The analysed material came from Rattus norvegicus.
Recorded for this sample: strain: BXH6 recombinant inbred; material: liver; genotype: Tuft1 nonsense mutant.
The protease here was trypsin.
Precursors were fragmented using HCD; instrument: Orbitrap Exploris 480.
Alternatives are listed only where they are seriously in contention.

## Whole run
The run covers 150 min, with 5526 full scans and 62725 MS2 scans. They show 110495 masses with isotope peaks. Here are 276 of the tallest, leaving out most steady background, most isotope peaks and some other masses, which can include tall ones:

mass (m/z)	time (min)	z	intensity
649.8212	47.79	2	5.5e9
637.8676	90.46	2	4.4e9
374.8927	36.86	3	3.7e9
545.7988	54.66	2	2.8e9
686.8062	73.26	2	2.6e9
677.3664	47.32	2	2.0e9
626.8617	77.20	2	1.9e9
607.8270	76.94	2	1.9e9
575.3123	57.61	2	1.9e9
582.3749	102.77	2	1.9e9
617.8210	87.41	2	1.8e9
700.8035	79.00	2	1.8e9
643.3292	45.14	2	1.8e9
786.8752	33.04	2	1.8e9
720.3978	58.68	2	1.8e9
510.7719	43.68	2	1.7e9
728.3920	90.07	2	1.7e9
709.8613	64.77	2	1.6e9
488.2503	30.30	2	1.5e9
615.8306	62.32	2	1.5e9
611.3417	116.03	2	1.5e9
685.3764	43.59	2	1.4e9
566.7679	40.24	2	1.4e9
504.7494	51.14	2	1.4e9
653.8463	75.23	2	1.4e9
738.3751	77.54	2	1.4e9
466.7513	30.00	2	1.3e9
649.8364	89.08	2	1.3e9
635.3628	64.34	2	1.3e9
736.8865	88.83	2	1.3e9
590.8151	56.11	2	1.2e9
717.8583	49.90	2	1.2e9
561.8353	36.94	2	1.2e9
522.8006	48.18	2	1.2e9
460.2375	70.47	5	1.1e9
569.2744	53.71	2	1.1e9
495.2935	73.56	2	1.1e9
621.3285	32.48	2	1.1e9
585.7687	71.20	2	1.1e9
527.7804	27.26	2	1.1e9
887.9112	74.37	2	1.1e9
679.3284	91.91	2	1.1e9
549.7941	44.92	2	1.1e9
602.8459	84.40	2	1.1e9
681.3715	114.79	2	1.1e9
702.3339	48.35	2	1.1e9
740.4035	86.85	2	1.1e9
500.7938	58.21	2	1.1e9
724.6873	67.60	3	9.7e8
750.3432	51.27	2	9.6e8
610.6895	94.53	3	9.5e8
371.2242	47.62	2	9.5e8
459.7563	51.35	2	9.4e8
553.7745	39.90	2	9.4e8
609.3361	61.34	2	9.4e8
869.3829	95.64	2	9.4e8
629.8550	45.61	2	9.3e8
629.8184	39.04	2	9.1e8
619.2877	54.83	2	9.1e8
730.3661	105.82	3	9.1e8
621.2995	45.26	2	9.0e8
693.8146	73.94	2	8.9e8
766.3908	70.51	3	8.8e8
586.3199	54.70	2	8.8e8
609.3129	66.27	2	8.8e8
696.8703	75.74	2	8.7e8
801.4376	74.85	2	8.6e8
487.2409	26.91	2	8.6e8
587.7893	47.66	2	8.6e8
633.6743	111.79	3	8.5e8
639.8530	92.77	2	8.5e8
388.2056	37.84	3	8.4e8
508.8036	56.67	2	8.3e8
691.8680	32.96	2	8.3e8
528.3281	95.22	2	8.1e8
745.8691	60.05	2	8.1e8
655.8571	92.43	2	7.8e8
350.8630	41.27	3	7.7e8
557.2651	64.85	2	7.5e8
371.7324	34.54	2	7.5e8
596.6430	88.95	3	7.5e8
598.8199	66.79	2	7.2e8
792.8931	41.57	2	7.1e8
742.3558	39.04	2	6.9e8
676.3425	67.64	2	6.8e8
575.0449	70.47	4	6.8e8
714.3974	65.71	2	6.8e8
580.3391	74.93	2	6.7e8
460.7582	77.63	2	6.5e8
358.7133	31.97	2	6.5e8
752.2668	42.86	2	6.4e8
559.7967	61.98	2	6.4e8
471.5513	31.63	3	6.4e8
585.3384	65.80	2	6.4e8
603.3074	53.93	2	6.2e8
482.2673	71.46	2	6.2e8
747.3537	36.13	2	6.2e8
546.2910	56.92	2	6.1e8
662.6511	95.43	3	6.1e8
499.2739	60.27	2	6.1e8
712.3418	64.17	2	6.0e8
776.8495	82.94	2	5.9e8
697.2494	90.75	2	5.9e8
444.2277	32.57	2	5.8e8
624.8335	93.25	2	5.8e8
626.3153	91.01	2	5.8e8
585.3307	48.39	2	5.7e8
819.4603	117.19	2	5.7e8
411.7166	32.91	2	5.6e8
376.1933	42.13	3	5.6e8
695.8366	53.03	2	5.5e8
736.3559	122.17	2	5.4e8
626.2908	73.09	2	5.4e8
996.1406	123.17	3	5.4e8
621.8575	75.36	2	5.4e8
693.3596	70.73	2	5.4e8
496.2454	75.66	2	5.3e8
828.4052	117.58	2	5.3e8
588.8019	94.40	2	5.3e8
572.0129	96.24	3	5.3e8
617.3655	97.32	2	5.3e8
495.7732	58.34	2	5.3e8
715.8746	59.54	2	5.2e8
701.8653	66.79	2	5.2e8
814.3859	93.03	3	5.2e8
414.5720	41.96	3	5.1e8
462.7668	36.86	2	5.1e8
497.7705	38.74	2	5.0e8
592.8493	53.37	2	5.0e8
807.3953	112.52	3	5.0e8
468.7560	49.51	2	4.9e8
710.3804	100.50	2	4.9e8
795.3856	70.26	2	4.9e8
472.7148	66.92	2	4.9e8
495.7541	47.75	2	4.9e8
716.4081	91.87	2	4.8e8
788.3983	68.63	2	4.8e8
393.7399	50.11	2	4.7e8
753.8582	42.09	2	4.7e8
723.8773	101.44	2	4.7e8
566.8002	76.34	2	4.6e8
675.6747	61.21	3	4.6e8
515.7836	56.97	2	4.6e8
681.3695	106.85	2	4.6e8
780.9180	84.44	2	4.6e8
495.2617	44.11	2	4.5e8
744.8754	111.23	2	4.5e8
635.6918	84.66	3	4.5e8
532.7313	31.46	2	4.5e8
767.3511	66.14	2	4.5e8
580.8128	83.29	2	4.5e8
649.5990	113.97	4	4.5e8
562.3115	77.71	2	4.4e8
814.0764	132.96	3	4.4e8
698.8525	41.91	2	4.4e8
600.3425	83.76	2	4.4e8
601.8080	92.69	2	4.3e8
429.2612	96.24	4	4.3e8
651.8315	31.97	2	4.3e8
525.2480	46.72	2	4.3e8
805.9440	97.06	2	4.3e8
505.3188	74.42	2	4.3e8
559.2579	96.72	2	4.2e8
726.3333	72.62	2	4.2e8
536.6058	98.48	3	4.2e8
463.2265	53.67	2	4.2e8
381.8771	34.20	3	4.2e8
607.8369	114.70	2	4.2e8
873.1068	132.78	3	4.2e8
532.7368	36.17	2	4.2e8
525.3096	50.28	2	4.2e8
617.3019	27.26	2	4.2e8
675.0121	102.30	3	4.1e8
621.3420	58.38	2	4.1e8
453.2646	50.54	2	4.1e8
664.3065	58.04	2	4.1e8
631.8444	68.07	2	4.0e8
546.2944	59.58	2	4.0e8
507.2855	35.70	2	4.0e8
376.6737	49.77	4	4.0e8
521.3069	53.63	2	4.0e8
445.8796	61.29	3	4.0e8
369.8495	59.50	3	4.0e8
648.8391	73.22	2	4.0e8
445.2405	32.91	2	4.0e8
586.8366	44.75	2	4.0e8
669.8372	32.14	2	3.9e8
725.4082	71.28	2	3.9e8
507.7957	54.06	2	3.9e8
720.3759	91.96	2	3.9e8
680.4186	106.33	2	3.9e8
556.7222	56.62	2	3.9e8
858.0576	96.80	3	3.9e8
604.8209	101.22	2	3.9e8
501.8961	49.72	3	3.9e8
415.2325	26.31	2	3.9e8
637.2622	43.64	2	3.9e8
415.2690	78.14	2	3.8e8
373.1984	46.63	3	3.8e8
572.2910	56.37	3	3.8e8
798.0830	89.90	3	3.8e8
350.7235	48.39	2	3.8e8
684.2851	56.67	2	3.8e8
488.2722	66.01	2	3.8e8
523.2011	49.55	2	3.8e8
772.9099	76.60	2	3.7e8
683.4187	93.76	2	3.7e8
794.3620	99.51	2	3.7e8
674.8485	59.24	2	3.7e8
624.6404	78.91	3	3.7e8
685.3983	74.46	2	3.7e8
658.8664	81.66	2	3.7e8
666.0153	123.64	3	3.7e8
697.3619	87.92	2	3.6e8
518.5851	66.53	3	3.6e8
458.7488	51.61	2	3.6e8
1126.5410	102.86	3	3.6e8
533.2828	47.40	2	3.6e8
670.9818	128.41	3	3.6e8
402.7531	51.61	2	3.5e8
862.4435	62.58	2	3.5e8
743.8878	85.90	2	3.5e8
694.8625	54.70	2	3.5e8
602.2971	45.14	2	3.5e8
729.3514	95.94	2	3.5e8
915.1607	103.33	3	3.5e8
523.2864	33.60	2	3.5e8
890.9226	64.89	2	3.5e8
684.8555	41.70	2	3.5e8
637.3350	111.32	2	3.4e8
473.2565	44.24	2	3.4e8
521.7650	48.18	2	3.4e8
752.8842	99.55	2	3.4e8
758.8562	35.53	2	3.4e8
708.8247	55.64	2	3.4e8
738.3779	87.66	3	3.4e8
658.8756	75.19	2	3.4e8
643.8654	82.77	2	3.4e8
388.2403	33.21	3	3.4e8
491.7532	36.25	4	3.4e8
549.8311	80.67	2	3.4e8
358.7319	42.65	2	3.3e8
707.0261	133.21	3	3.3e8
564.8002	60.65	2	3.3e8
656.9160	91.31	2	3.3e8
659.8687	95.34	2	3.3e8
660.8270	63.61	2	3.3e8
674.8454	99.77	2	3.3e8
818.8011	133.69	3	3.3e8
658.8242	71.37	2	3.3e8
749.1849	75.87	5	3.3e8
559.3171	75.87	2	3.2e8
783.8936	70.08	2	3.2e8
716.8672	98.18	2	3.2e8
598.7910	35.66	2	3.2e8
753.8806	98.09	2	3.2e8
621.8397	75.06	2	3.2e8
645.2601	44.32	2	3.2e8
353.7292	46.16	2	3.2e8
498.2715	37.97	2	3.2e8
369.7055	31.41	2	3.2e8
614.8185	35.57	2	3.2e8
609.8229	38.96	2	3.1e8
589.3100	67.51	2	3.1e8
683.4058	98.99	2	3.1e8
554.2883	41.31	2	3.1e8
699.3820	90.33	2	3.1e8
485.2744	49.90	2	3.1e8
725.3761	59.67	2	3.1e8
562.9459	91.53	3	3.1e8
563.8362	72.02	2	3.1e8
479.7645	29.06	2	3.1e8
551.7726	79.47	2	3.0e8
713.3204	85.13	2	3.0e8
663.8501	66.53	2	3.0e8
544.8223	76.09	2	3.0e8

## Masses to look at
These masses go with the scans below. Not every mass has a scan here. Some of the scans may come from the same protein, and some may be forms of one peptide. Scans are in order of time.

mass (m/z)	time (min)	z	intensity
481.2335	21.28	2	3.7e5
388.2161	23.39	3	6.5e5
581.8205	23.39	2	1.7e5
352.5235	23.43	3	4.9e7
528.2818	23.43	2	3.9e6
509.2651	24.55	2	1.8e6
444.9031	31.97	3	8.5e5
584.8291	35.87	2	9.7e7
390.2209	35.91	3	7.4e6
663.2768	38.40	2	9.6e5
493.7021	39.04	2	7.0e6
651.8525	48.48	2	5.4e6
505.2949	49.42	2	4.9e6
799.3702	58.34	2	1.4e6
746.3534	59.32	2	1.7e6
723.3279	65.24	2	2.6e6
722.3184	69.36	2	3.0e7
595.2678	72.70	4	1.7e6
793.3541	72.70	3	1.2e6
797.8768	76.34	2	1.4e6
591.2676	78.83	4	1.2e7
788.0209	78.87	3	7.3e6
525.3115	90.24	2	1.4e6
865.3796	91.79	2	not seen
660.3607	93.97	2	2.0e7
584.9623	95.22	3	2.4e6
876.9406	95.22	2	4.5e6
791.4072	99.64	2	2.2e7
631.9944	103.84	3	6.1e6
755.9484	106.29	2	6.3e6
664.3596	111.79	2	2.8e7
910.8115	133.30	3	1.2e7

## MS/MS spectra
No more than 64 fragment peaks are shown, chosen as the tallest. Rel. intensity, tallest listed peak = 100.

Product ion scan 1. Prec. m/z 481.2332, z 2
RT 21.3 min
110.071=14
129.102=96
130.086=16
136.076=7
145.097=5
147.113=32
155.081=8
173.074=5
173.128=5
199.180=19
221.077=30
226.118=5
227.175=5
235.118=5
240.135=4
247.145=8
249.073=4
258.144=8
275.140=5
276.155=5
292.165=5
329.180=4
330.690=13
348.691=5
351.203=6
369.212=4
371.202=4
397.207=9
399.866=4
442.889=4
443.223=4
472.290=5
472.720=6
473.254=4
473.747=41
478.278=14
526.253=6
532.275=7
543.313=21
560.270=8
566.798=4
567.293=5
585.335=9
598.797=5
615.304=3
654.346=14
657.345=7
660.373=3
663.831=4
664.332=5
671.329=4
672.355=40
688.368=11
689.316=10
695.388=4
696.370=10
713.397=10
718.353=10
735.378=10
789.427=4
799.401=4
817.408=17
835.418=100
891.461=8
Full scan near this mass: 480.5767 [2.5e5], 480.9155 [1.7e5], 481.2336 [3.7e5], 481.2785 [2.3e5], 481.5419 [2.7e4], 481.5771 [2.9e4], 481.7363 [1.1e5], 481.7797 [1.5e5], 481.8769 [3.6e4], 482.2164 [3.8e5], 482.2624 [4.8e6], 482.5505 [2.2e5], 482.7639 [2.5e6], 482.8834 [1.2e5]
Assigned peaks: {"147.113": "y1 +K", "371.202": "y3 +SH", "585.335": "y5 +TL", "713.397": "y6 +Q", "249.073": "b2 +C[Methylthio]V", "129.102": "y1-H2O", "130.086": "y1-NH3", "695.388": "y6-H2O", "696.370": "y6-NH3", "348.691": "y6-NH3(2+)", "221.077": "a2", "472.720": "prec-NH3(2+)", "110.071": "Imm-H"}
Candidates, best first:
1) C[Methylthio]VQTLSHK - 95%

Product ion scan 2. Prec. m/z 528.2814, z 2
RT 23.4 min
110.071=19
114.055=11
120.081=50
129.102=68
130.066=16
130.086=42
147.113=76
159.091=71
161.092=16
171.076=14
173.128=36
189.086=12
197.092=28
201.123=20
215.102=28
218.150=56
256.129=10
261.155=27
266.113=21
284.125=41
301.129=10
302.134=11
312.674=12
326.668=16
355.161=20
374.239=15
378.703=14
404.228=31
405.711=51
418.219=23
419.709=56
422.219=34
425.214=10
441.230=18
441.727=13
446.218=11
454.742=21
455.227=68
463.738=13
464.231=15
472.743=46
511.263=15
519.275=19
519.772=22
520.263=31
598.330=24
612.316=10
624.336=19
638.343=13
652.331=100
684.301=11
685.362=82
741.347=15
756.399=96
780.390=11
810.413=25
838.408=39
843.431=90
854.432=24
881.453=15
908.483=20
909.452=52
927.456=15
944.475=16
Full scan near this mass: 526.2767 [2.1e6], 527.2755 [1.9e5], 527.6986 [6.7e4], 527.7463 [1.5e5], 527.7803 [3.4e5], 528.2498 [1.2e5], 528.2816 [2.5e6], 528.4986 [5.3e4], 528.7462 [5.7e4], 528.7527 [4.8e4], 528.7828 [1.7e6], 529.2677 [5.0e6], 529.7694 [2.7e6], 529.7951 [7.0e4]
Assigned peaks: {"147.113": "y1 +K", "218.150": "y2 +A", "404.228": "y3 +W", "638.343": "y5 +PH", "908.483": "y8 +GGR", "454.742": "y8(2+)", "418.219": "b4", "652.331": "b6 +PH", "326.668": "b6(2+)", "838.408": "b7 +W", "419.709": "b7(2+)", "909.452": "b8 +A", "455.227": "b8(2+)", "129.102": "y1-H2O", "130.086": "y1-NH3", "201.123": "y2-NH3", "446.218": "b8-H2O(2+)", "624.336": "a6", "810.413": "a7", "881.453": "a8", "519.275": "prec-H2O(2+)", "519.772": "prec-NH3(2+)", "110.071": "Imm-H", "120.081": "Imm-F", "159.091": "Imm-W"}
Candidates, best first:
1) FGGRPHWAK - 98%

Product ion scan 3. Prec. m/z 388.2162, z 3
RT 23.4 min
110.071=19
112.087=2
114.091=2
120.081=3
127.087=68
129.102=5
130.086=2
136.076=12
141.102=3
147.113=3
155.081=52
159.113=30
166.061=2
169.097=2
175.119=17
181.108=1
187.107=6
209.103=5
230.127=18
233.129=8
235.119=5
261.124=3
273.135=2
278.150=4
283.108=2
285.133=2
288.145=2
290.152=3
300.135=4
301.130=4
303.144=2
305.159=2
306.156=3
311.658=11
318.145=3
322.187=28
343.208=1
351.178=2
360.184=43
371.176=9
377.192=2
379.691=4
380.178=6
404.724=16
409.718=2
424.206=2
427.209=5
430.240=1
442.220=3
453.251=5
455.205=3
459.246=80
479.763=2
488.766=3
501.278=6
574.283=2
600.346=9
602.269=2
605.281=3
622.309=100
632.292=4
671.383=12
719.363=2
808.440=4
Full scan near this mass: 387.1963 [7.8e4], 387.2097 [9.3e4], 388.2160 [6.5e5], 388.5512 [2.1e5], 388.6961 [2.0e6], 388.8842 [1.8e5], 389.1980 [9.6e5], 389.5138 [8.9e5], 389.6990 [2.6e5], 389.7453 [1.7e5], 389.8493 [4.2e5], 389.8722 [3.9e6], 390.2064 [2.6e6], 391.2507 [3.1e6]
Assigned peaks: {"175.119": "y1 +R", "343.208": "y3 +PA", "430.240": "y4 +S", "501.278": "y5 +A", "600.346": "y6 +V", "671.383": "y7 +A", "808.440": "y8 +H", "404.724": "y8(2+)", "453.251": "y9(2+) +P", "488.766": "y10(2+) +A", "187.107": "b2 +SV", "459.246": "b10(2+)", "479.763": "y10-H2O(2+)", "169.097": "b2-H2O", "159.113": "a2", "306.156": "internal-APH", "377.192": "internal-APHA", "110.071": "Imm-H", "112.087": "Imm-R-NH3"}
Candidates, best first:
1) SVAPHAVASPAR - 99%

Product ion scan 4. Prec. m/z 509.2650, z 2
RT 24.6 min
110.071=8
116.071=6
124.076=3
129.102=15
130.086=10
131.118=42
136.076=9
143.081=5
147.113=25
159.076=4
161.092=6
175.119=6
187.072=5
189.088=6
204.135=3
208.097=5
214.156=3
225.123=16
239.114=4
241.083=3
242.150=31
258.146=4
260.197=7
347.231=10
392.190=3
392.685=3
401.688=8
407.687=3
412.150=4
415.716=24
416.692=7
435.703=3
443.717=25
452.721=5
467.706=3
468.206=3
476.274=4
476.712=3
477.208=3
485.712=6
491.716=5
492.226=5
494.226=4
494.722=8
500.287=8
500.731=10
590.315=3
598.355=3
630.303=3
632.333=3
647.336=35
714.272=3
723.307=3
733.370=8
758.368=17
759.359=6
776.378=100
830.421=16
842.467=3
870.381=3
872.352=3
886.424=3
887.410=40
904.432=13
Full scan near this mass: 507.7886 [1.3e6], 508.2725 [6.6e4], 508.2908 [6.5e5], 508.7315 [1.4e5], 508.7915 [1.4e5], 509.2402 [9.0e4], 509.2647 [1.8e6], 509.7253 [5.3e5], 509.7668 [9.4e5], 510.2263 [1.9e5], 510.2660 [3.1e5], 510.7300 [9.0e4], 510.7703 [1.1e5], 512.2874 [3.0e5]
Assigned peaks: {"147.113": "y1 +K", "260.197": "y2 +L", "347.231": "y3 +S", "476.274": "y4 +E", "590.315": "y5 +N", "647.336": "y6 +G", "776.378": "y7 +E", "904.432": "y8 +Q", "452.721": "y8(2+)", "242.150": "b2 +LQ", "129.102": "y1-H2O", "130.086": "y1-NH3", "758.368": "y7-H2O", "759.359": "y7-NH3", "886.424": "y8-H2O", "887.410": "y8-NH3", "443.717": "y8-H2O(2+)", "225.123": "b2-NH3", "214.156": "a2", "159.076": "internal-EG-CO", "187.072": "internal-EG"}
Candidates, best first:
1) LQEGNESLK - 99%

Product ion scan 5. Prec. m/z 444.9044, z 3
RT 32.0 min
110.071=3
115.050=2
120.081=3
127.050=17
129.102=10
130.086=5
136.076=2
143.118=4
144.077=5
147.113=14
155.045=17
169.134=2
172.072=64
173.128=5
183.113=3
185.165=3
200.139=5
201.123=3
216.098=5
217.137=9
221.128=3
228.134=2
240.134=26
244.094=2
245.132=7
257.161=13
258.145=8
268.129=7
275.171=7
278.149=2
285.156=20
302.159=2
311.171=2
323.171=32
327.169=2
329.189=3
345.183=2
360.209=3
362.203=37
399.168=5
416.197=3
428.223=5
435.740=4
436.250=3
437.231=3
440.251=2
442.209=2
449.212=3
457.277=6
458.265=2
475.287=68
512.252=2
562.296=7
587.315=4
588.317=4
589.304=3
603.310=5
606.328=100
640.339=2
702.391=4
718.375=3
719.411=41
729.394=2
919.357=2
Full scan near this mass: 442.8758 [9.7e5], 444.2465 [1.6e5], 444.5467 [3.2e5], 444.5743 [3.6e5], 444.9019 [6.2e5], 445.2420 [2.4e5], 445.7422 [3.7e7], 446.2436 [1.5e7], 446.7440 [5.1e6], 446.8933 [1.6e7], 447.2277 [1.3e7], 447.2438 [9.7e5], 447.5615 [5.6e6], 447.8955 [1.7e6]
Assigned peaks: {"147.113": "y1 +K", "275.171": "y2 +Q", "603.310": "y6", "302.159": "y6(2+)", "449.212": "b3 +RYE", "562.296": "b4 +L", "129.102": "y1-H2O", "130.086": "y1-NH3", "257.161": "y2-H2O", "258.145": "y2-NH3", "136.076": "Imm-Y"}
Candidates, best first:
1) RYELPAPSSGQK - 75%
Another precursor seems to contribute: GNIMLSQK/2 at m/z 445.74, with b2 172.072, b3 285.156, y3 362.203, b4 416.197, y4 475.287, y5 606.328, y6 719.411

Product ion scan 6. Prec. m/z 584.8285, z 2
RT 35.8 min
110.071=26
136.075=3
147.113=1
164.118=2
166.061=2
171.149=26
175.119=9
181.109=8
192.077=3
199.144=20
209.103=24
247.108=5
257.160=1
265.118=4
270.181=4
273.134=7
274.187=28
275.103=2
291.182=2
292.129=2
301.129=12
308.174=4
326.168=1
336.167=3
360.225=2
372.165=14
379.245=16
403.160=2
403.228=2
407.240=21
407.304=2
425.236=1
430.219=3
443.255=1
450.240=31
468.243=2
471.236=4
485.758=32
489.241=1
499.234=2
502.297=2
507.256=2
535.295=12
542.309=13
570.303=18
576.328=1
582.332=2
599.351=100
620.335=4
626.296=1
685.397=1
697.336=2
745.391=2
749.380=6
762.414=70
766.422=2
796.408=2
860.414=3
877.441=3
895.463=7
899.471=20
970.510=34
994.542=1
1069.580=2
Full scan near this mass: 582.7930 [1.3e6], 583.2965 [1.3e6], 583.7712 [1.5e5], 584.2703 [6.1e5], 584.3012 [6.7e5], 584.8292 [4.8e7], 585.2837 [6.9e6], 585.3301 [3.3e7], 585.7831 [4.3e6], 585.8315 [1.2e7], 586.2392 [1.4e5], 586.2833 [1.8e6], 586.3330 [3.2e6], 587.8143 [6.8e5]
Assigned peaks: {"175.119": "y1 +R", "274.187": "y2 +V", "403.228": "y3 +E", "502.297": "y4 +V", "599.351": "y5 +P", "762.414": "y6 +Y", "899.471": "y7 +H", "450.240": "y7(2+)", "970.510": "y8 +A", "485.758": "y8(2+)", "1069.580": "y9 +V", "535.295": "y9(2+)", "199.144": "b2 +VV", "270.181": "b3 +A", "407.240": "b4 +H", "570.303": "b5 +Y", "766.422": "b7 +PV", "895.463": "b8 +E", "994.542": "b9 +V", "257.160": "y2-NH3", "745.391": "y6-NH3", "171.149": "a2", "379.245": "a4", "542.309": "a5", "181.109": "internal-AH-CO", "209.103": "internal-AH", "273.134": "internal-HY-CO", "301.129": "internal-HY", "308.174": "internal-VAH", "326.168": "internal-PVE", "372.165": "internal-AHY", "425.236": "internal-PVEV", "471.236": "internal-VAHY", "110.071": "Imm-H", "136.075": "Imm-Y"}
Candidates, best first:
1) VVAHYPVEVR - 99%
Another precursor seems to contribute: EYQELM[Oxidation]NVK/2 at m/z 585.28, with y1 147.113, y3 360.225, y4 507.256, y6 749.380, y7 877.441

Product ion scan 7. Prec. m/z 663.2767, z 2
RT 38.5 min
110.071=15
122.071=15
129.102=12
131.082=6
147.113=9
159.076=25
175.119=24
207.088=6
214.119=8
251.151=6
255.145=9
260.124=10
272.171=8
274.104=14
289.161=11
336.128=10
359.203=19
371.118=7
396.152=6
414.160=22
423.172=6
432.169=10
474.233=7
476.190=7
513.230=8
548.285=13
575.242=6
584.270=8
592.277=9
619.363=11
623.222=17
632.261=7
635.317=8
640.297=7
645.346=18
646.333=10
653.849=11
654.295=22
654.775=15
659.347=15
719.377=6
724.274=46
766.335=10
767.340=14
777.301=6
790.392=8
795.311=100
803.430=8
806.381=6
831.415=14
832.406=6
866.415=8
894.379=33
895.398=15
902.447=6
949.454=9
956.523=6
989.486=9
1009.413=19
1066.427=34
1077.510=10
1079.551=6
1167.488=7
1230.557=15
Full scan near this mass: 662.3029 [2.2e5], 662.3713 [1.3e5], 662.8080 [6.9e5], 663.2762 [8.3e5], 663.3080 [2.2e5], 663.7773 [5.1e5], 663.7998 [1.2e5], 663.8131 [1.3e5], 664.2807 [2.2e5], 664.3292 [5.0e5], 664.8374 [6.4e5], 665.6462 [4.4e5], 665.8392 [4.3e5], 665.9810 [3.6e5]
Assigned peaks: {"175.119": "y1 +R", "272.171": "y2 +P", "359.203": "y3 +S", "474.233": "y4 +D", "623.222": "y5 +C[Methylthio]", "724.274": "y6 +T", "795.311": "y7 +A", "894.379": "y8 +V", "1009.413": "y9 +D", "1066.427": "y10 +G", "159.076": "b2 +TG", "260.124": "b3 +T", "432.169": "b5 +GD", "255.145": "y2-NH3", "777.301": "y7-H2O", "414.160": "b5-H2O", "513.230": "b6-H2O", "584.270": "b7-H2O", "131.082": "a2", "274.104": "internal-TGD"}
Candidates, best first:
1) TGTGDVATC[Methylthio]DSPR - 99%

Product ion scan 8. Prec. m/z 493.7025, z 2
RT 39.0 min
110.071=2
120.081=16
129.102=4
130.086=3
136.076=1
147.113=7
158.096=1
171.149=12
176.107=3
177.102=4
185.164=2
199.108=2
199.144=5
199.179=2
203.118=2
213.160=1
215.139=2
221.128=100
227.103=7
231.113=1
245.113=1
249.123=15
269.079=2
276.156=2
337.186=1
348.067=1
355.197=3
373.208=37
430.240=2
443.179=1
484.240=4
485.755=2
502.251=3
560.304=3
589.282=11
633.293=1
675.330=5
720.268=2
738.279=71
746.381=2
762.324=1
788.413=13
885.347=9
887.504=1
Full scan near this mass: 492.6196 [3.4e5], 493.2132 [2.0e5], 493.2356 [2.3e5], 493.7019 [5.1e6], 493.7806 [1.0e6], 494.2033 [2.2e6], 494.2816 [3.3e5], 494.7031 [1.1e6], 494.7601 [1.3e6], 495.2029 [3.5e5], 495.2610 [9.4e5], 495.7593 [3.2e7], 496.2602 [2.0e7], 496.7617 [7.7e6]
Assigned peaks: {"147.113": "y1 +K", "276.156": "y2 +E", "373.208": "y3 +P", "502.251": "y4 +E", "589.282": "y5 +S", "738.279": "y6 +C[Methylthio]", "885.347": "y7 +F", "443.179": "y7(2+)", "249.123": "b2 +TF", "129.102": "y1-H2O", "130.086": "y1-NH3", "355.197": "y3-H2O", "484.240": "y4-H2O", "720.268": "y6-H2O", "231.113": "b2-H2O", "221.128": "a2", "199.108": "internal-EP-CO", "227.103": "internal-EP", "120.081": "Imm-F"}
Candidates, best first:
1) TFC[Methylthio]SEPEK - 99%

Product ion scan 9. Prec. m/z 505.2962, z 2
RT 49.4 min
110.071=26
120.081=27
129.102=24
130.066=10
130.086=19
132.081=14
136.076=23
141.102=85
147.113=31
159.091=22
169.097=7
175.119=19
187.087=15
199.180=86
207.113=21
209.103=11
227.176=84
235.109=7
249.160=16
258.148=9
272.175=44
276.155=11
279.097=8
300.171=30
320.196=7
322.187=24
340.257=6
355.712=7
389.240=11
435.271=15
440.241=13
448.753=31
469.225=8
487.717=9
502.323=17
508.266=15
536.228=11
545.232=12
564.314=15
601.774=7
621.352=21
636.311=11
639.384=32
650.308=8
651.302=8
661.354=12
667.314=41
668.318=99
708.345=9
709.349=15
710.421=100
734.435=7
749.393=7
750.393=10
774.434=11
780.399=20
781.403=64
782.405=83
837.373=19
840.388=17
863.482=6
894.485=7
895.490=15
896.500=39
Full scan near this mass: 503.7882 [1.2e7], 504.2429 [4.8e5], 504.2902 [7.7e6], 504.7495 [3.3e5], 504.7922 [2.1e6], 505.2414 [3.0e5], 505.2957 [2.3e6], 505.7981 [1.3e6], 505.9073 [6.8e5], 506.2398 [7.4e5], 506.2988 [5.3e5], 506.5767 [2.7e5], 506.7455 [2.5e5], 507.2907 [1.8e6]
Assigned peaks: {"147.113": "y1 +K", "276.155": "y2 +E", "389.240": "y3 +I", "502.323": "y4 +L", "639.384": "y5 +H", "320.196": "y5(2+)", "710.421": "y6 +A", "355.712": "y6(2+)", "896.500": "y7 +W", "448.753": "y7(2+)", "300.171": "b2 +LW", "508.266": "b4 +AH", "621.352": "b5 +L", "734.435": "b6 +I", "863.482": "b7 +E", "129.102": "y1-H2O", "130.086": "y1-NH3", "258.148": "y2-H2O", "440.241": "y7-NH3(2+)", "272.175": "a2", "322.187": "internal-AHL", "435.271": "internal-AHLI", "110.071": "Imm-H", "159.091": "Imm-W"}
Candidates, best first:
1) LWAHLIEK - 99%

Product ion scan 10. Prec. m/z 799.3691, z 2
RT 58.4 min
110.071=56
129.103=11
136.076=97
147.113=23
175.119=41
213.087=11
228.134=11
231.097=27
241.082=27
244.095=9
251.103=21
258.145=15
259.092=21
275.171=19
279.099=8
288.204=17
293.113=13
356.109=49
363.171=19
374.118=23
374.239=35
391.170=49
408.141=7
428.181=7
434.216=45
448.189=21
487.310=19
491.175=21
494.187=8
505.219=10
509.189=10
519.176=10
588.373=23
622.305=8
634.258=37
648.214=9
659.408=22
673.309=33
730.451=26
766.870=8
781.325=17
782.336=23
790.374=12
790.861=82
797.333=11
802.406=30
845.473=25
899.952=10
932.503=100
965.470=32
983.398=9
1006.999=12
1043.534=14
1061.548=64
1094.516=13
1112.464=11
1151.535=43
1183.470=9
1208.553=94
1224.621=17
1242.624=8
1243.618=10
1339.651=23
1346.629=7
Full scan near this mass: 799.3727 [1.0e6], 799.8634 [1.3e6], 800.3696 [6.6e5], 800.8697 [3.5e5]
Assigned peaks: {"147.113": "y1 +K", "275.171": "y2 +Q", "374.239": "y3 +V", "588.373": "y5 +TI", "659.408": "y6 +A", "730.451": "y7 +A", "845.473": "y8 +D", "932.503": "y9 +S", "1061.548": "y10 +E", "1224.621": "y11 +Y", "1339.651": "y12 +D", "259.092": "b2 +EE", "374.118": "b3 +D", "129.103": "y1-H2O", "258.145": "y2-NH3", "1043.534": "y10-H2O", "241.082": "b2-H2O", "356.109": "b3-H2O", "519.176": "b4-H2O", "648.214": "b5-H2O", "231.097": "a2", "790.861": "prec-NH3(2+)", "228.134": "internal-VQ", "251.103": "internal-DY-CO", "279.099": "internal-DY", "293.113": "internal-YE", "408.141": "internal-EDY", "136.076": "Imm-Y"}
Candidates, best first:
1) EEDYESDAATIVQK - 99%

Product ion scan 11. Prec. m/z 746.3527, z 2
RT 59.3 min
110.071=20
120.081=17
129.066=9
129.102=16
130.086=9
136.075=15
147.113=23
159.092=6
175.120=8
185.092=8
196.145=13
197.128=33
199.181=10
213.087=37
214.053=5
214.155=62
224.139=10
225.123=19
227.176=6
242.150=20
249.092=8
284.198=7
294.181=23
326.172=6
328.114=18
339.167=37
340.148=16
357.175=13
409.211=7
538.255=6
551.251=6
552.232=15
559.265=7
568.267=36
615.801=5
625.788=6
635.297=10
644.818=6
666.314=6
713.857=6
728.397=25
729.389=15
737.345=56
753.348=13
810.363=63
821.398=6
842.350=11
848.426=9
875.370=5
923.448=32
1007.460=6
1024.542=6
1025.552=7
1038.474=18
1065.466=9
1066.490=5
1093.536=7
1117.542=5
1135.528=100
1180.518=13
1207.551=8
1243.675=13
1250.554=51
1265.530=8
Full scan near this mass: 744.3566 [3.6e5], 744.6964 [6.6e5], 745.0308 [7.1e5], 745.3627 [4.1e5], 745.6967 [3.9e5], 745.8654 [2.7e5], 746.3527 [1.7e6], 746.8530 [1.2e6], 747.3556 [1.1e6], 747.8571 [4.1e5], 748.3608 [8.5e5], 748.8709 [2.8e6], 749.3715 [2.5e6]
Assigned peaks: {"147.113": "y1 +K", "294.181": "y2 +F", "409.211": "y3 +D", "538.255": "y4 +E", "666.314": "y5 +Q", "753.348": "y6 +S", "810.363": "y7 +G", "923.448": "y8 +L", "1038.474": "y9 +D", "1135.528": "y10 +P", "568.267": "y10(2+)", "1250.554": "y11 +D", "242.150": "b2 +QI", "357.175": "b3 +D", "129.102": "y1-H2O", "130.086": "y1-NH3", "559.265": "y10-H2O(2+)", "224.139": "b2-H2O", "225.123": "b2-NH3", "339.167": "b3-H2O", "340.148": "b3-NH3", "551.251": "b5-H2O", "552.232": "b5-NH3", "1180.518": "b11-H2O", "214.155": "a2", "737.345": "prec-H2O(2+)", "185.092": "internal-DP-CO", "213.087": "internal-DP", "326.172": "internal-IDP", "328.114": "internal-DPD", "120.081": "Imm-F"}
Candidates, best first:
1) QIDPDLGSQEDFK - 99%

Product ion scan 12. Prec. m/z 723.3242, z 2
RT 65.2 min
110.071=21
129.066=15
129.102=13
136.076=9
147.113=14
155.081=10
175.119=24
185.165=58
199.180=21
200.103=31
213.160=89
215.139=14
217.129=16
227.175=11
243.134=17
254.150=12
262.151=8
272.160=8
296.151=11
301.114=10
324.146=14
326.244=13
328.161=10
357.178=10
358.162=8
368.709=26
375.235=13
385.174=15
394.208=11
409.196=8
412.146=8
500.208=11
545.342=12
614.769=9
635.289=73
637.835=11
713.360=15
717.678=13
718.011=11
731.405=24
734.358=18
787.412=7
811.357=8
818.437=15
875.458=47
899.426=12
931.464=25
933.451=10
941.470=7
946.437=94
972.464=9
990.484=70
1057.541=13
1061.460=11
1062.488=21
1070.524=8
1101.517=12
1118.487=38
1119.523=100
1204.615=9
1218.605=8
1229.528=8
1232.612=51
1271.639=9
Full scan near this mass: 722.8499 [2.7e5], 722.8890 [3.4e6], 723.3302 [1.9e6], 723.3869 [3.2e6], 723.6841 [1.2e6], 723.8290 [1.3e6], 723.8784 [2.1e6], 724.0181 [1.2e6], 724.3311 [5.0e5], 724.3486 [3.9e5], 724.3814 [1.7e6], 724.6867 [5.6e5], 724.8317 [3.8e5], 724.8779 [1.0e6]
Assigned peaks: {"147.113": "y1 +K", "409.196": "y3 +C[Methylthio]L", "635.289": "y5 +PE", "734.358": "y6 +V", "946.437": "y8 +PD", "1061.460": "y9 +D", "1118.487": "y10 +G", "129.066": "b2 +AG", "200.103": "b3 +A", "328.161": "b4 +Q", "500.208": "b6 +GD", "811.357": "b9 +PDV", "129.102": "y1-H2O", "1229.528": "y11-NH3", "614.769": "y11-H2O(2+)", "301.114": "internal-QGD"}
Candidates, best first:
1) AGAQGDPDVPEC[Methylthio]LK - 99%
Another precursor seems to contribute: VLIEDGSGEAVLSR/2 at m/z 722.89, with y1 175.119, b2 213.160, y2 262.151, b3 326.244, y3 375.235, y5 545.342, y7 731.405, y8 818.437, y9 875.458, y10 990.484, y11 1119.523, y12 1232.612

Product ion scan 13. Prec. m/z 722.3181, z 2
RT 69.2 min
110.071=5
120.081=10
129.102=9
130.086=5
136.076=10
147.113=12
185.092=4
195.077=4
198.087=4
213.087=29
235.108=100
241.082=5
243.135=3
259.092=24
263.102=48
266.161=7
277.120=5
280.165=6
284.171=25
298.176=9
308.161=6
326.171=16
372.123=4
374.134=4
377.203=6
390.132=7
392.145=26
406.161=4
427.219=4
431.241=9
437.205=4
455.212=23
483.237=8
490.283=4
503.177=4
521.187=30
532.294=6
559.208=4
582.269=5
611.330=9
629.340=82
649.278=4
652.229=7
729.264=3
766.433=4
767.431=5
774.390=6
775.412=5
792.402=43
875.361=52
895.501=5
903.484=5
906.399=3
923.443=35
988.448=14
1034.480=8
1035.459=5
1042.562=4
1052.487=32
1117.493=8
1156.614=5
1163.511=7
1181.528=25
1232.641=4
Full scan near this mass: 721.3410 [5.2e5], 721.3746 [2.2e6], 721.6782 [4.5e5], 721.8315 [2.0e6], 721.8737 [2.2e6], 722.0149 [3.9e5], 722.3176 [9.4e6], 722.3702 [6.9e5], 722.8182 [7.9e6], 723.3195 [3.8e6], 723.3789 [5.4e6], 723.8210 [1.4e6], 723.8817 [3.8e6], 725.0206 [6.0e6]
Assigned peaks: {"147.113": "y1 +K", "284.171": "y2 +H", "431.241": "y3 +F", "629.340": "y5 +PT", "792.402": "y6 +Y", "923.443": "y7 +M", "1052.487": "y8 +E", "1181.528": "y9 +E", "263.102": "b2 +DF", "392.145": "b3 +E", "521.187": "b4 +E", "652.229": "b5 +M", "129.102": "y1-H2O", "130.086": "y1-NH3", "266.161": "y2-H2O", "611.330": "y5-H2O", "774.390": "y6-H2O", "1034.480": "y8-H2O", "1035.459": "y8-NH3", "1163.511": "y9-H2O", "374.134": "b3-H2O", "503.177": "b4-H2O", "235.108": "a2", "241.082": "internal-EE-H2O", "259.092": "internal-EE", "277.120": "internal-FE", "372.123": "internal-EEM-H2O", "390.132": "internal-EEM", "406.161": "internal-FEE", "483.237": "internal-PTFH", "110.071": "Imm-H", "120.081": "Imm-F", "136.076": "Imm-Y"}
Candidates, best first:
1) DFEEMYPTFHK - 99%

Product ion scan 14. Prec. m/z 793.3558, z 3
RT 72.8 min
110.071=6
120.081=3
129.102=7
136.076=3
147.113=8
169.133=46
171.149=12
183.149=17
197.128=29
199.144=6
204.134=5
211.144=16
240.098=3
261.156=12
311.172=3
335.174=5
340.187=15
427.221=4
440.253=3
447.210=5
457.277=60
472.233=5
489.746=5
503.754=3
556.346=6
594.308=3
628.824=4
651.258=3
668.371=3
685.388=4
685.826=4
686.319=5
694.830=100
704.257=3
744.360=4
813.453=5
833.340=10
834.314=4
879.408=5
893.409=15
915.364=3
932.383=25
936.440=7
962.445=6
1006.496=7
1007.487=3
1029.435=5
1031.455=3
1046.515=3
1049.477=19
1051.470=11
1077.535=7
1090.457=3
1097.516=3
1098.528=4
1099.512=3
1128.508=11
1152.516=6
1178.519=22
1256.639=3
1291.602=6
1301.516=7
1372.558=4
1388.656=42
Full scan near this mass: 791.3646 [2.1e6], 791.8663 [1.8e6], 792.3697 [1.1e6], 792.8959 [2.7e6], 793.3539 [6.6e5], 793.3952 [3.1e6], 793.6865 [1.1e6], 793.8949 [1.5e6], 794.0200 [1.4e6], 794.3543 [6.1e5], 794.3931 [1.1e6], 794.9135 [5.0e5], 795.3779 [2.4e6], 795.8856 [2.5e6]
Assigned peaks: {"147.113": "y1 +K", "204.134": "y2 +G", "335.174": "y3 +M", "472.233": "y4 +H", "936.440": "y8", "1051.470": "y9 +D", "1152.516": "y10 +T", "1301.516": "y11 +C[Methylthio]", "651.258": "y11(2+)", "1372.558": "y12 +A", "1090.457": "y21(2+)", "199.144": "b2 +VV", "594.308": "b7", "893.409": "b10 +PSD", "447.210": "b10(2+)", "1006.496": "b11 +I", "503.754": "b11(2+)", "1077.535": "b12 +A", "129.102": "y1-H2O", "171.149": "a2", "110.071": "Imm-H", "120.081": "Imm-F"}
Candidates, best first:
1) VVGGGHSPSDIAC[Methylthio]TDGFM[Oxidation]IHMGK - 99%

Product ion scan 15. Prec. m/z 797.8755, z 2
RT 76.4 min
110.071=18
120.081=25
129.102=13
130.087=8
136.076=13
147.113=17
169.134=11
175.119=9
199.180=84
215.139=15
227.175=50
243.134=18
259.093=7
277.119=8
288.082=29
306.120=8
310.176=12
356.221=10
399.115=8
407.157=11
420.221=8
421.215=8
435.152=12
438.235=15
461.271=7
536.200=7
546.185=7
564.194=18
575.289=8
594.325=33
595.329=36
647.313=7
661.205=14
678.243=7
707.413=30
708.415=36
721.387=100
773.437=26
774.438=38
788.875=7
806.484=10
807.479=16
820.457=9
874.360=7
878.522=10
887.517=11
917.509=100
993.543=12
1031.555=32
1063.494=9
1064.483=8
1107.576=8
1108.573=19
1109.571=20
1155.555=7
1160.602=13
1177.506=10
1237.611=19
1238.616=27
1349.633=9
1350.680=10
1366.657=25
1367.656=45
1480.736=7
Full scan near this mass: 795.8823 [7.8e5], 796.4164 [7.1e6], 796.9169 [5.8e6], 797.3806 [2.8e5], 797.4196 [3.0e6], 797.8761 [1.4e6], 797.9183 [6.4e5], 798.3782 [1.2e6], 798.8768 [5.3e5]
Assigned peaks: {"147.113": "y1 +K", "461.271": "y5", "721.387": "y7 +PY", "820.457": "y8 +V", "917.509": "y9 +P", "1031.555": "y10 +N", "1160.602": "y11 +E", "288.082": "b3 +DGD", "435.152": "b4 +F", "564.194": "b5 +E", "678.243": "b6 +N", "874.360": "b8 +PV", "129.102": "y1-H2O", "130.087": "y1-NH3", "546.185": "b5-H2O", "661.205": "b6-NH3", "407.157": "a4", "536.200": "a5", "788.875": "prec-H2O(2+)", "120.081": "Imm-F", "136.076": "Imm-Y"}
Candidates, best first:
1) DGDFENPVPYSGAVK - 99%

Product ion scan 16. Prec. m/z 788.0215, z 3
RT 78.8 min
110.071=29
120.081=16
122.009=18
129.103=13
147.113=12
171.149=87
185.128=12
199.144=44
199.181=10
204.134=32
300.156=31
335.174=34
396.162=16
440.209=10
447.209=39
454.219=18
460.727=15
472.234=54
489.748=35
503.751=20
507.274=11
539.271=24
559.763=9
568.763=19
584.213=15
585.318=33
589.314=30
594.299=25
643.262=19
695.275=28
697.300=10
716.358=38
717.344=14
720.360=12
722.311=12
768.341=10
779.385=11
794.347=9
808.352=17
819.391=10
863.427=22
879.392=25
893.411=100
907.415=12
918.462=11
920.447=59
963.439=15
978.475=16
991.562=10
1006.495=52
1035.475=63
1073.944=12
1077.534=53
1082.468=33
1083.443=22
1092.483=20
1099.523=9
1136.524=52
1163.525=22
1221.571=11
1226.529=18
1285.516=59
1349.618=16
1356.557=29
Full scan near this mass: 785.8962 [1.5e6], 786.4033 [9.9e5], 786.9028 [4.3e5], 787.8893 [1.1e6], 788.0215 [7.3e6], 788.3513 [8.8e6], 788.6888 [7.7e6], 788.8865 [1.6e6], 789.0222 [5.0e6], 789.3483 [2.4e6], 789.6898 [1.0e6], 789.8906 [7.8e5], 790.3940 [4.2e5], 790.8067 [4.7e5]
Compared with scan 14, this peptide measures about 16.00 Da lighter. Shared peaks include scan 14's b10(2+), b11, b11(2+), b12, y1, y2, y3 and y4. Moved by the same mass, divided by the ion's charge: that scan's y8 to 920.447, y9 to 1035.475, y10 to 1136.524, y11 to 1285.516, y11(2+) to 643.262.
Assigned peaks: {"147.113": "y1 +K", "204.134": "y2 +G", "335.174": "y3 +M", "472.234": "y4 +H", "585.318": "y5 +I", "716.358": "y6 +M", "863.427": "y7 +F", "920.447": "y8 +G", "460.727": "y8(2+)", "1035.475": "y9 +D", "1136.524": "y10 +T", "568.763": "y10(2+)", "1285.516": "y11 +C[Methylthio]", "643.262": "y11(2+)", "1356.557": "y12 +A", "199.144": "b2 +VV", "594.299": "b7", "893.411": "b10 +PSD", "447.209": "b10(2+)", "1006.495": "b11 +I", "503.751": "b11(2+)", "1077.534": "b12 +A", "539.271": "b12(2+)", "1226.529": "b13 +C[Methylthio]", "129.103": "y1-H2O", "559.763": "y10-H2O(2+)", "1073.944": "y21-NH3(2+)", "171.149": "a2", "185.128": "internal-IA", "300.156": "internal-DIA", "110.071": "Imm-H", "120.081": "Imm-F"}
Candidates, best first:
1) VVGGGHSPSDIAC[Methylthio]TDGFMIHMGK - 99%

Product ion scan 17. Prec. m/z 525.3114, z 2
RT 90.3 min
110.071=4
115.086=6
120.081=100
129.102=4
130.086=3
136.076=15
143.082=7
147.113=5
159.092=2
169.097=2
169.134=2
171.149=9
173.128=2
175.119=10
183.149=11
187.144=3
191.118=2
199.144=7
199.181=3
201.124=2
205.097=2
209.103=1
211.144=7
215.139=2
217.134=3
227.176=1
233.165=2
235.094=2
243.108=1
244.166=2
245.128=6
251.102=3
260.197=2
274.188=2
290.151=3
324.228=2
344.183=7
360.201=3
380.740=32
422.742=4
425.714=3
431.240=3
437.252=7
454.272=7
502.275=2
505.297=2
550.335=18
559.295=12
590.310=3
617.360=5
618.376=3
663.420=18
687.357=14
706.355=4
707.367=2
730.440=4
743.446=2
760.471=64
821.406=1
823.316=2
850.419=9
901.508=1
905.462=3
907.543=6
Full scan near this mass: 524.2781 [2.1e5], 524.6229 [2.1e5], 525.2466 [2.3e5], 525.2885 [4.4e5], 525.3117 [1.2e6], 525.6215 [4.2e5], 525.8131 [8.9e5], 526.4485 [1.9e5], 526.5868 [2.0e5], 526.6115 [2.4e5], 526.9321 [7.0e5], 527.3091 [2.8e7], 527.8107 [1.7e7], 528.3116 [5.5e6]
Assigned peaks: {"175.119": "y1 +R", "274.188": "y2 +V", "437.252": "y3 +Y", "550.335": "y4 +L", "663.420": "y5 +L", "760.471": "y6 +P", "380.740": "y6(2+)", "907.543": "y7 +F", "454.272": "y7(2+)", "143.082": "b2 +AA", "290.151": "b3 +F", "743.446": "y6-NH3", "115.086": "a2", "183.149": "internal-PL-CO", "199.181": "internal-LL-CO", "211.144": "internal-PL", "217.134": "internal-FP-CO", "227.176": "internal-LL", "245.128": "internal-FP", "324.228": "internal-PLL", "120.081": "Imm-F", "136.076": "Imm-Y"}
Candidates, best first:
1) AAFPLLYVR - 99%

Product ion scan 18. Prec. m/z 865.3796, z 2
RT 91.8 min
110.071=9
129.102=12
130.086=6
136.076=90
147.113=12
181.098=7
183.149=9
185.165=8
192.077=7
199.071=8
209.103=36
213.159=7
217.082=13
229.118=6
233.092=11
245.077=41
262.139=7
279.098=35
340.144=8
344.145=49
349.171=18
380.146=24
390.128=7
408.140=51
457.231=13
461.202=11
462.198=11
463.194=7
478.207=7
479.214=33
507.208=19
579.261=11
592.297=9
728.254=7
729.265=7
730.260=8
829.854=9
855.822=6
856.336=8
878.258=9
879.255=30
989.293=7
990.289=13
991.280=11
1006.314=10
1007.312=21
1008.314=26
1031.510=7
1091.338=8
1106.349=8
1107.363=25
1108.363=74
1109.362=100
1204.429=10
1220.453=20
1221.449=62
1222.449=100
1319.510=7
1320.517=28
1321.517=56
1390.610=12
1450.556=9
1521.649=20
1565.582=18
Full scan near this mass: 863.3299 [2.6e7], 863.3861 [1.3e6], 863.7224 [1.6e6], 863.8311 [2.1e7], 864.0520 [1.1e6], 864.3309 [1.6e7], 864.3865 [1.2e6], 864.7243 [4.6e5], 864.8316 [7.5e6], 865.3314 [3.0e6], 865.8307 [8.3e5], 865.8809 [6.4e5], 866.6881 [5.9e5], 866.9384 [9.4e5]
Assigned peaks: {"1031.510": "y8", "1390.610": "y11 +DED", "1521.649": "y12 +M", "829.854": "y13(2+) +H", "209.103": "b2 +AH", "340.144": "b3 +M", "110.071": "Imm-H", "136.076": "Imm-Y"}
Candidates, best first:
1) AHMDEDGYFWFVGR - 90%

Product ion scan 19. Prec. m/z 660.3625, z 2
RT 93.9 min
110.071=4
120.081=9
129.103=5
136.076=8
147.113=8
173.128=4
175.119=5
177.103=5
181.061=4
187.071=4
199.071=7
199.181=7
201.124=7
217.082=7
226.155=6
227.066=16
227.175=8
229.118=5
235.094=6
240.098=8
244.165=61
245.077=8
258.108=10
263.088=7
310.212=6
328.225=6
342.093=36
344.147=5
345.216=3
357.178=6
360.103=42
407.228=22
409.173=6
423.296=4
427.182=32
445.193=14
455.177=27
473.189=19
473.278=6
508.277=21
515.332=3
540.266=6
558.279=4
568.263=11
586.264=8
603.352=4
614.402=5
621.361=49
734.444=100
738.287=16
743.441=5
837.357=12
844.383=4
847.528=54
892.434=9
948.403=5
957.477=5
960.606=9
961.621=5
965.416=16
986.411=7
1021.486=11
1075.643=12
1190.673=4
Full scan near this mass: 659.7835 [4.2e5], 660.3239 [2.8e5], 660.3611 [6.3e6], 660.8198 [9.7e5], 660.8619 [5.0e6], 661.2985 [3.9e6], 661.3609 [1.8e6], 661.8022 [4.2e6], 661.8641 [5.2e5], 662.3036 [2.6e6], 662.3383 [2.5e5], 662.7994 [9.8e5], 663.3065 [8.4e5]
Assigned peaks: {"147.113": "y1 +K", "244.165": "y2 +P", "407.228": "y3 +Y", "508.277": "y4 +T", "621.361": "y5 +L", "734.444": "y6 +I", "847.528": "y7 +I", "960.606": "y8 +L", "1075.643": "y9 +D", "1190.673": "y10 +D", "245.077": "b2 +ED", "360.103": "b3 +D", "473.189": "b4 +L", "129.103": "y1-H2O", "226.155": "y2-H2O", "603.352": "y5-H2O", "227.066": "b2-H2O", "342.093": "b3-H2O", "455.177": "b4-H2O", "568.263": "b5-H2O", "217.082": "a2", "445.193": "a4", "199.181": "internal-LI-CO", "201.124": "internal-DL-CO", "227.175": "internal-LI", "229.118": "internal-DL", "310.212": "internal-ILT-H2O", "328.225": "internal-ILT", "344.147": "internal-DDL", "136.076": "Imm-Y"}
Candidates, best first:
1) EDDLIILTYPK - 99%
Another precursor seems to contribute: EGIEC[Methylthio]EVINLR/2 at m/z 660.82, with y1 175.119, b2 187.071, y4 515.332, y5 614.402, y6 743.441, y7 892.434, y8 1021.486

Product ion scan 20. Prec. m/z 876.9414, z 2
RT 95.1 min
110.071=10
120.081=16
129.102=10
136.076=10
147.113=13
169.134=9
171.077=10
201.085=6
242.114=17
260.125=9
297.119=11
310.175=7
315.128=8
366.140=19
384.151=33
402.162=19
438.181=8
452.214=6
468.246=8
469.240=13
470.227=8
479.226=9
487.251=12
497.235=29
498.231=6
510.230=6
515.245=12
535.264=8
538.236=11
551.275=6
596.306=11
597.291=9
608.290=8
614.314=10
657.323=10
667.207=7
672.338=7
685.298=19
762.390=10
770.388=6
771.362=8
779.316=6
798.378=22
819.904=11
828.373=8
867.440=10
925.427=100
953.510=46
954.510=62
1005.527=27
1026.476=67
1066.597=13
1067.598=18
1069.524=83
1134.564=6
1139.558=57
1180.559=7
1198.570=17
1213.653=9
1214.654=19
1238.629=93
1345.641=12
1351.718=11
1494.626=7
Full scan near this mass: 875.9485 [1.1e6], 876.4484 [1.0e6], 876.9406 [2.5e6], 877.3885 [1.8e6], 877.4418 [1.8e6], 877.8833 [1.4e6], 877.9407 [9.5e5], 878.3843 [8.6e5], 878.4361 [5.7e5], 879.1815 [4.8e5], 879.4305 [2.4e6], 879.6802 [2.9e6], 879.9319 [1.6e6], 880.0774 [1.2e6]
Assigned peaks: {"147.113": "y1 +K", "438.181": "y4 +C[Methylthio]AA", "608.290": "y6 +GL", "828.373": "y8 +GY", "925.427": "y9 +P", "1026.476": "y10 +T", "1139.558": "y11 +I", "1238.629": "y12 +V", "1351.718": "y13 +I", "201.085": "b2 +EA", "315.128": "b3 +N", "402.162": "b4 +S", "515.245": "b5 +I", "614.314": "b6 +V", "129.102": "y1-H2O", "297.119": "b3-H2O", "384.151": "b4-H2O", "497.235": "b5-H2O", "596.306": "b6-H2O", "597.291": "b6-NH3", "487.251": "a5", "136.076": "Imm-Y"}
Candidates, best first:
1) EANSIVITPGYGLC[Methylthio]AAK - 99%
Another precursor seems to contribute: TSAC[Methylthio]FEPSLDYM[Oxidation]VTK/2 at m/z 877.38, with b3 260.125, y5 657.323, y9 1069.524, y10 1198.570, y11 1345.641, y12 1494.626

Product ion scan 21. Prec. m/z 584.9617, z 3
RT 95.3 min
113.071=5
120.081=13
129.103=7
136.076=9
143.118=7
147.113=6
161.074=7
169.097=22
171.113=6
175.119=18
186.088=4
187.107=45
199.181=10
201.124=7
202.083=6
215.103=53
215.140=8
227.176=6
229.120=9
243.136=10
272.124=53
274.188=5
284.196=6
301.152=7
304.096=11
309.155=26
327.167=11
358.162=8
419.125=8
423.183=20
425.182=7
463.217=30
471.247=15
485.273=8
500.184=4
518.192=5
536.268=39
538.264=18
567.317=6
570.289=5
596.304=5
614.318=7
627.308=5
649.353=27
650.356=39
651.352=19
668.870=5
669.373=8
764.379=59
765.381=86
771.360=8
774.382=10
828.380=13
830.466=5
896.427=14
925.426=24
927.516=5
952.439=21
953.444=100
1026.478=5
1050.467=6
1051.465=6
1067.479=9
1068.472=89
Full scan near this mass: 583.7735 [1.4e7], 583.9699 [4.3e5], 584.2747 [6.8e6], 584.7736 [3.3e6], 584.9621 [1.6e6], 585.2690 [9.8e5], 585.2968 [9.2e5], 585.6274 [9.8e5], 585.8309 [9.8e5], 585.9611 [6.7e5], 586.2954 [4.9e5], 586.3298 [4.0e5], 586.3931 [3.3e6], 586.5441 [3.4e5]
The same neutral mass as scan 20, in a different charge state and at about the same time. Shared peaks include scan 20's b6, y1, y8, y9 and y10.
Assigned peaks: {"147.113": "y1 +K", "771.360": "y7", "828.380": "y8 +G", "925.426": "y9 +P", "463.217": "y9(2+)", "1026.478": "y10 +T", "570.289": "y11(2+) +I", "614.318": "b6", "129.103": "y1-H2O", "201.124": "y2-NH3", "596.304": "b6-H2O", "136.076": "Imm-Y"}
Candidates, best first:
1) EANSIVITPGYGLC[Methylthio]AAK - 90%
Another precursor seems to contribute: VDGMDILC[Methylthio]VR/2 at m/z 583.77, with y1 175.119, b2 215.103, b3 272.124, y2 274.188, y3 423.183, b5 518.192, y4 536.268, y5 649.353, y6 764.379, y9 1067.479

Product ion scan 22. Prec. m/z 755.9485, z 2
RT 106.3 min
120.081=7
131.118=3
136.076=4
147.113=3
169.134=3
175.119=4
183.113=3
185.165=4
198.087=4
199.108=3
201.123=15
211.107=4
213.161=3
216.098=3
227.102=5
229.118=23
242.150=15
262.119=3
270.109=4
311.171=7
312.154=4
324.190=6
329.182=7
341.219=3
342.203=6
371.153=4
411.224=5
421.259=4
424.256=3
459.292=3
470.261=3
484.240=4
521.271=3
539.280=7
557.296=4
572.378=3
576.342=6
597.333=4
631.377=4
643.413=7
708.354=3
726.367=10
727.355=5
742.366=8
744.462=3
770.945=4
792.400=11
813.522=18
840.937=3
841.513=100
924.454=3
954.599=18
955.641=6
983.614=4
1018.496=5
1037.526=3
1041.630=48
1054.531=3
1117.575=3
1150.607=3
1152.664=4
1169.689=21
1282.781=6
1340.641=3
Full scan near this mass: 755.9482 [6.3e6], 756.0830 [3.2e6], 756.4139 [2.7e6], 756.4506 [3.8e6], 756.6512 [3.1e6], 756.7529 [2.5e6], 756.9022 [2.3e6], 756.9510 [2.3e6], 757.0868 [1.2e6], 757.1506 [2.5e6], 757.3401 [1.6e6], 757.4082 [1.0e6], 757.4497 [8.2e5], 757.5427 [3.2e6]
Assigned peaks: {"175.119": "y1 +R", "631.377": "y5", "744.462": "y6 +L", "841.513": "y7 +P", "421.259": "y7(2+)", "954.599": "y8 +L", "1041.630": "y9 +S", "1169.689": "y10 +Q", "1282.781": "y11 +L", "229.118": "b2 +EV", "342.203": "b3 +L", "470.261": "b4 +Q", "557.296": "b5 +S", "1152.664": "y10-NH3", "576.342": "y10-H2O(2+)", "211.107": "b2-H2O", "324.190": "b3-H2O", "539.280": "b5-H2O", "201.123": "a2", "185.165": "internal-VL-CO", "198.087": "internal-QS-H2O", "213.161": "internal-VL", "216.098": "internal-QS", "242.150": "internal-LQ", "311.171": "internal-LQS-H2O", "329.182": "internal-LQS", "341.219": "internal-VLQ"}
Candidates, best first:
1) EVLQSLPLTEIIR - 99%

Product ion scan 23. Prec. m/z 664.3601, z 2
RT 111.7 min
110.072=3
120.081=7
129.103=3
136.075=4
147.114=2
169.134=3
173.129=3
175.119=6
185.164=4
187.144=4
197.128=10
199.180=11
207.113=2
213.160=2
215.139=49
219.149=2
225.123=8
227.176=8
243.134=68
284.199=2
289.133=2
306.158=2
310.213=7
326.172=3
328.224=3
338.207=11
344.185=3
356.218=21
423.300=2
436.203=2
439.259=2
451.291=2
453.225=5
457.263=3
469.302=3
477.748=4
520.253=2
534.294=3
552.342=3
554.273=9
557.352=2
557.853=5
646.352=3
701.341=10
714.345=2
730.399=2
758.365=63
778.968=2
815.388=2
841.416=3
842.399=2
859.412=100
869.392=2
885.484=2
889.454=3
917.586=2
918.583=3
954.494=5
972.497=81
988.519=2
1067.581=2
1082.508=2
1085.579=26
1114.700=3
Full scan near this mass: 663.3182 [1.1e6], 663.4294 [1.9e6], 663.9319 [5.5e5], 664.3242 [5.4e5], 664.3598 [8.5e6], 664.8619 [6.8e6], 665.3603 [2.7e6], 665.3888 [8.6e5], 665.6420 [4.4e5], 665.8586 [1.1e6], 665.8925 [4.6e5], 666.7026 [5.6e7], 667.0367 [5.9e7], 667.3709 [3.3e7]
Assigned peaks: {"175.119": "y1 +R", "306.158": "y2 +M", "453.225": "y3 +F", "554.273": "y4 +T", "701.341": "y5 +F", "758.365": "y6 +G", "859.412": "y7 +T", "972.497": "y8 +L", "1085.579": "y9 +I", "243.134": "b2 +EL", "356.218": "b3 +I", "469.302": "b4 +L", "289.133": "y2-NH3", "436.203": "y3-NH3", "954.494": "y8-H2O", "477.748": "y8-H2O(2+)", "225.123": "b2-H2O", "338.207": "b3-H2O", "451.291": "b4-H2O", "552.342": "b5-H2O", "215.139": "a2", "328.224": "a3", "199.180": "internal-LI-CO", "227.176": "internal-LI", "120.081": "Imm-F"}
Candidates, best first:
1) ELILTGFTFMR - 99%

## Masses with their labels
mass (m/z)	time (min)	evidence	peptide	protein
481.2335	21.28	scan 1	C[Methylthio]VQTLSHK	Apoa5
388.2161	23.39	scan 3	SVAPHAVASPAR	Apoa5
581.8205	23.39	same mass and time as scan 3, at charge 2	SVAPHAVASPAR	Apoa5
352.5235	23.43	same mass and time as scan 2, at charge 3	FGGRPHWAK	Gulo
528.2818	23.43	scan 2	FGGRPHWAK	Gulo
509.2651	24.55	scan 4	LQEGNESLK	Stat2
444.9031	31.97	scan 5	RYELPAPSSGQK (uncertain)	Bcas2, if the peptide is right
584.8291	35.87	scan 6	VVAHYPVEVR	Gulo
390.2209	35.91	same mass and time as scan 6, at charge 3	VVAHYPVEVR	Gulo
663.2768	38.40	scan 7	TGTGDVATC[Methylthio]DSPR	Arhgef12
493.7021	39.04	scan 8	TFC[Methylthio]SEPEK	Cp
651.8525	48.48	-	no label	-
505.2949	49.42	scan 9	LWAHLIEK	Mmut
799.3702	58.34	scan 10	EEDYESDAATIVQK	Ubr4
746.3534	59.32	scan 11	QIDPDLGSQEDFK	Slc3a2
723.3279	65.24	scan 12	AGAQGDPDVPEC[Methylthio]LK	Ubr4
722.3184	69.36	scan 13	DFEEMYPTFHK	Gulo
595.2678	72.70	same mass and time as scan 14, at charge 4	VVGGGHSPSDIAC[Methylthio]TDGFM[Oxidation]IHMGK	Gulo
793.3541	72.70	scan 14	VVGGGHSPSDIAC[Methylthio]TDGFM[Oxidation]IHMGK	Gulo
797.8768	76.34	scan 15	DGDFENPVPYSGAVK	Erp29
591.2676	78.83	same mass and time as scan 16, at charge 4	VVGGGHSPSDIAC[Methylthio]TDGFMIHMGK	Gulo
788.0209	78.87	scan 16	VVGGGHSPSDIAC[Methylthio]TDGFMIHMGK	Gulo
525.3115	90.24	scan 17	AAFPLLYVR	Mettl13
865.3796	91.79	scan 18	AHMDEDGYFWFVGR	Acsm5
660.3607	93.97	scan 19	EDDLIILTYPK	Sult2a2
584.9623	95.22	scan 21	EANSIVITPGYGLC[Methylthio]AAK	Nnt
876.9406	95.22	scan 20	EANSIVITPGYGLC[Methylthio]AAK	Nnt
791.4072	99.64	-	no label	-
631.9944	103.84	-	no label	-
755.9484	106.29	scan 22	EVLQSLPLTEIIR	Stat2
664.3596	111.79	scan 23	ELILTGFTFMR	Sult2a2
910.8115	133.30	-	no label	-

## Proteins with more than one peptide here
- Scans 1 and 3: 2 peptides of Apolipoprotein A-V (Apoa5, Q9QUH3). These scans cover residues 207-218 and 222-229 of its 367 residues.
- Scans 2, 6, 13, 14 and 16: 4 peptides of L-gulonolactone oxidase (Gulo, P10867). These scans cover residues 49-71, 333-342, 390-398 and 406-416 of its 440 residues.
- Scans 4 and 22: 2 peptides of Signal transducer and activator of transcription (Stat2, Q5XI26). These scans cover residues 351-359 and 634-646 of its 842 residues.
- Scans 10 and 12: 2 peptides of E3 ubiquitin-protein ligase UBR4 (Ubr4, Q2TL32). These scans cover residues 367-380 and 768-781 of its 5194 residues.
- Scans 19 and 23: 2 peptides of Sulfotransferase 2A2 (Sult2a2, P50235). These scans cover residues 34-44 and 237-247 of its 285 residues.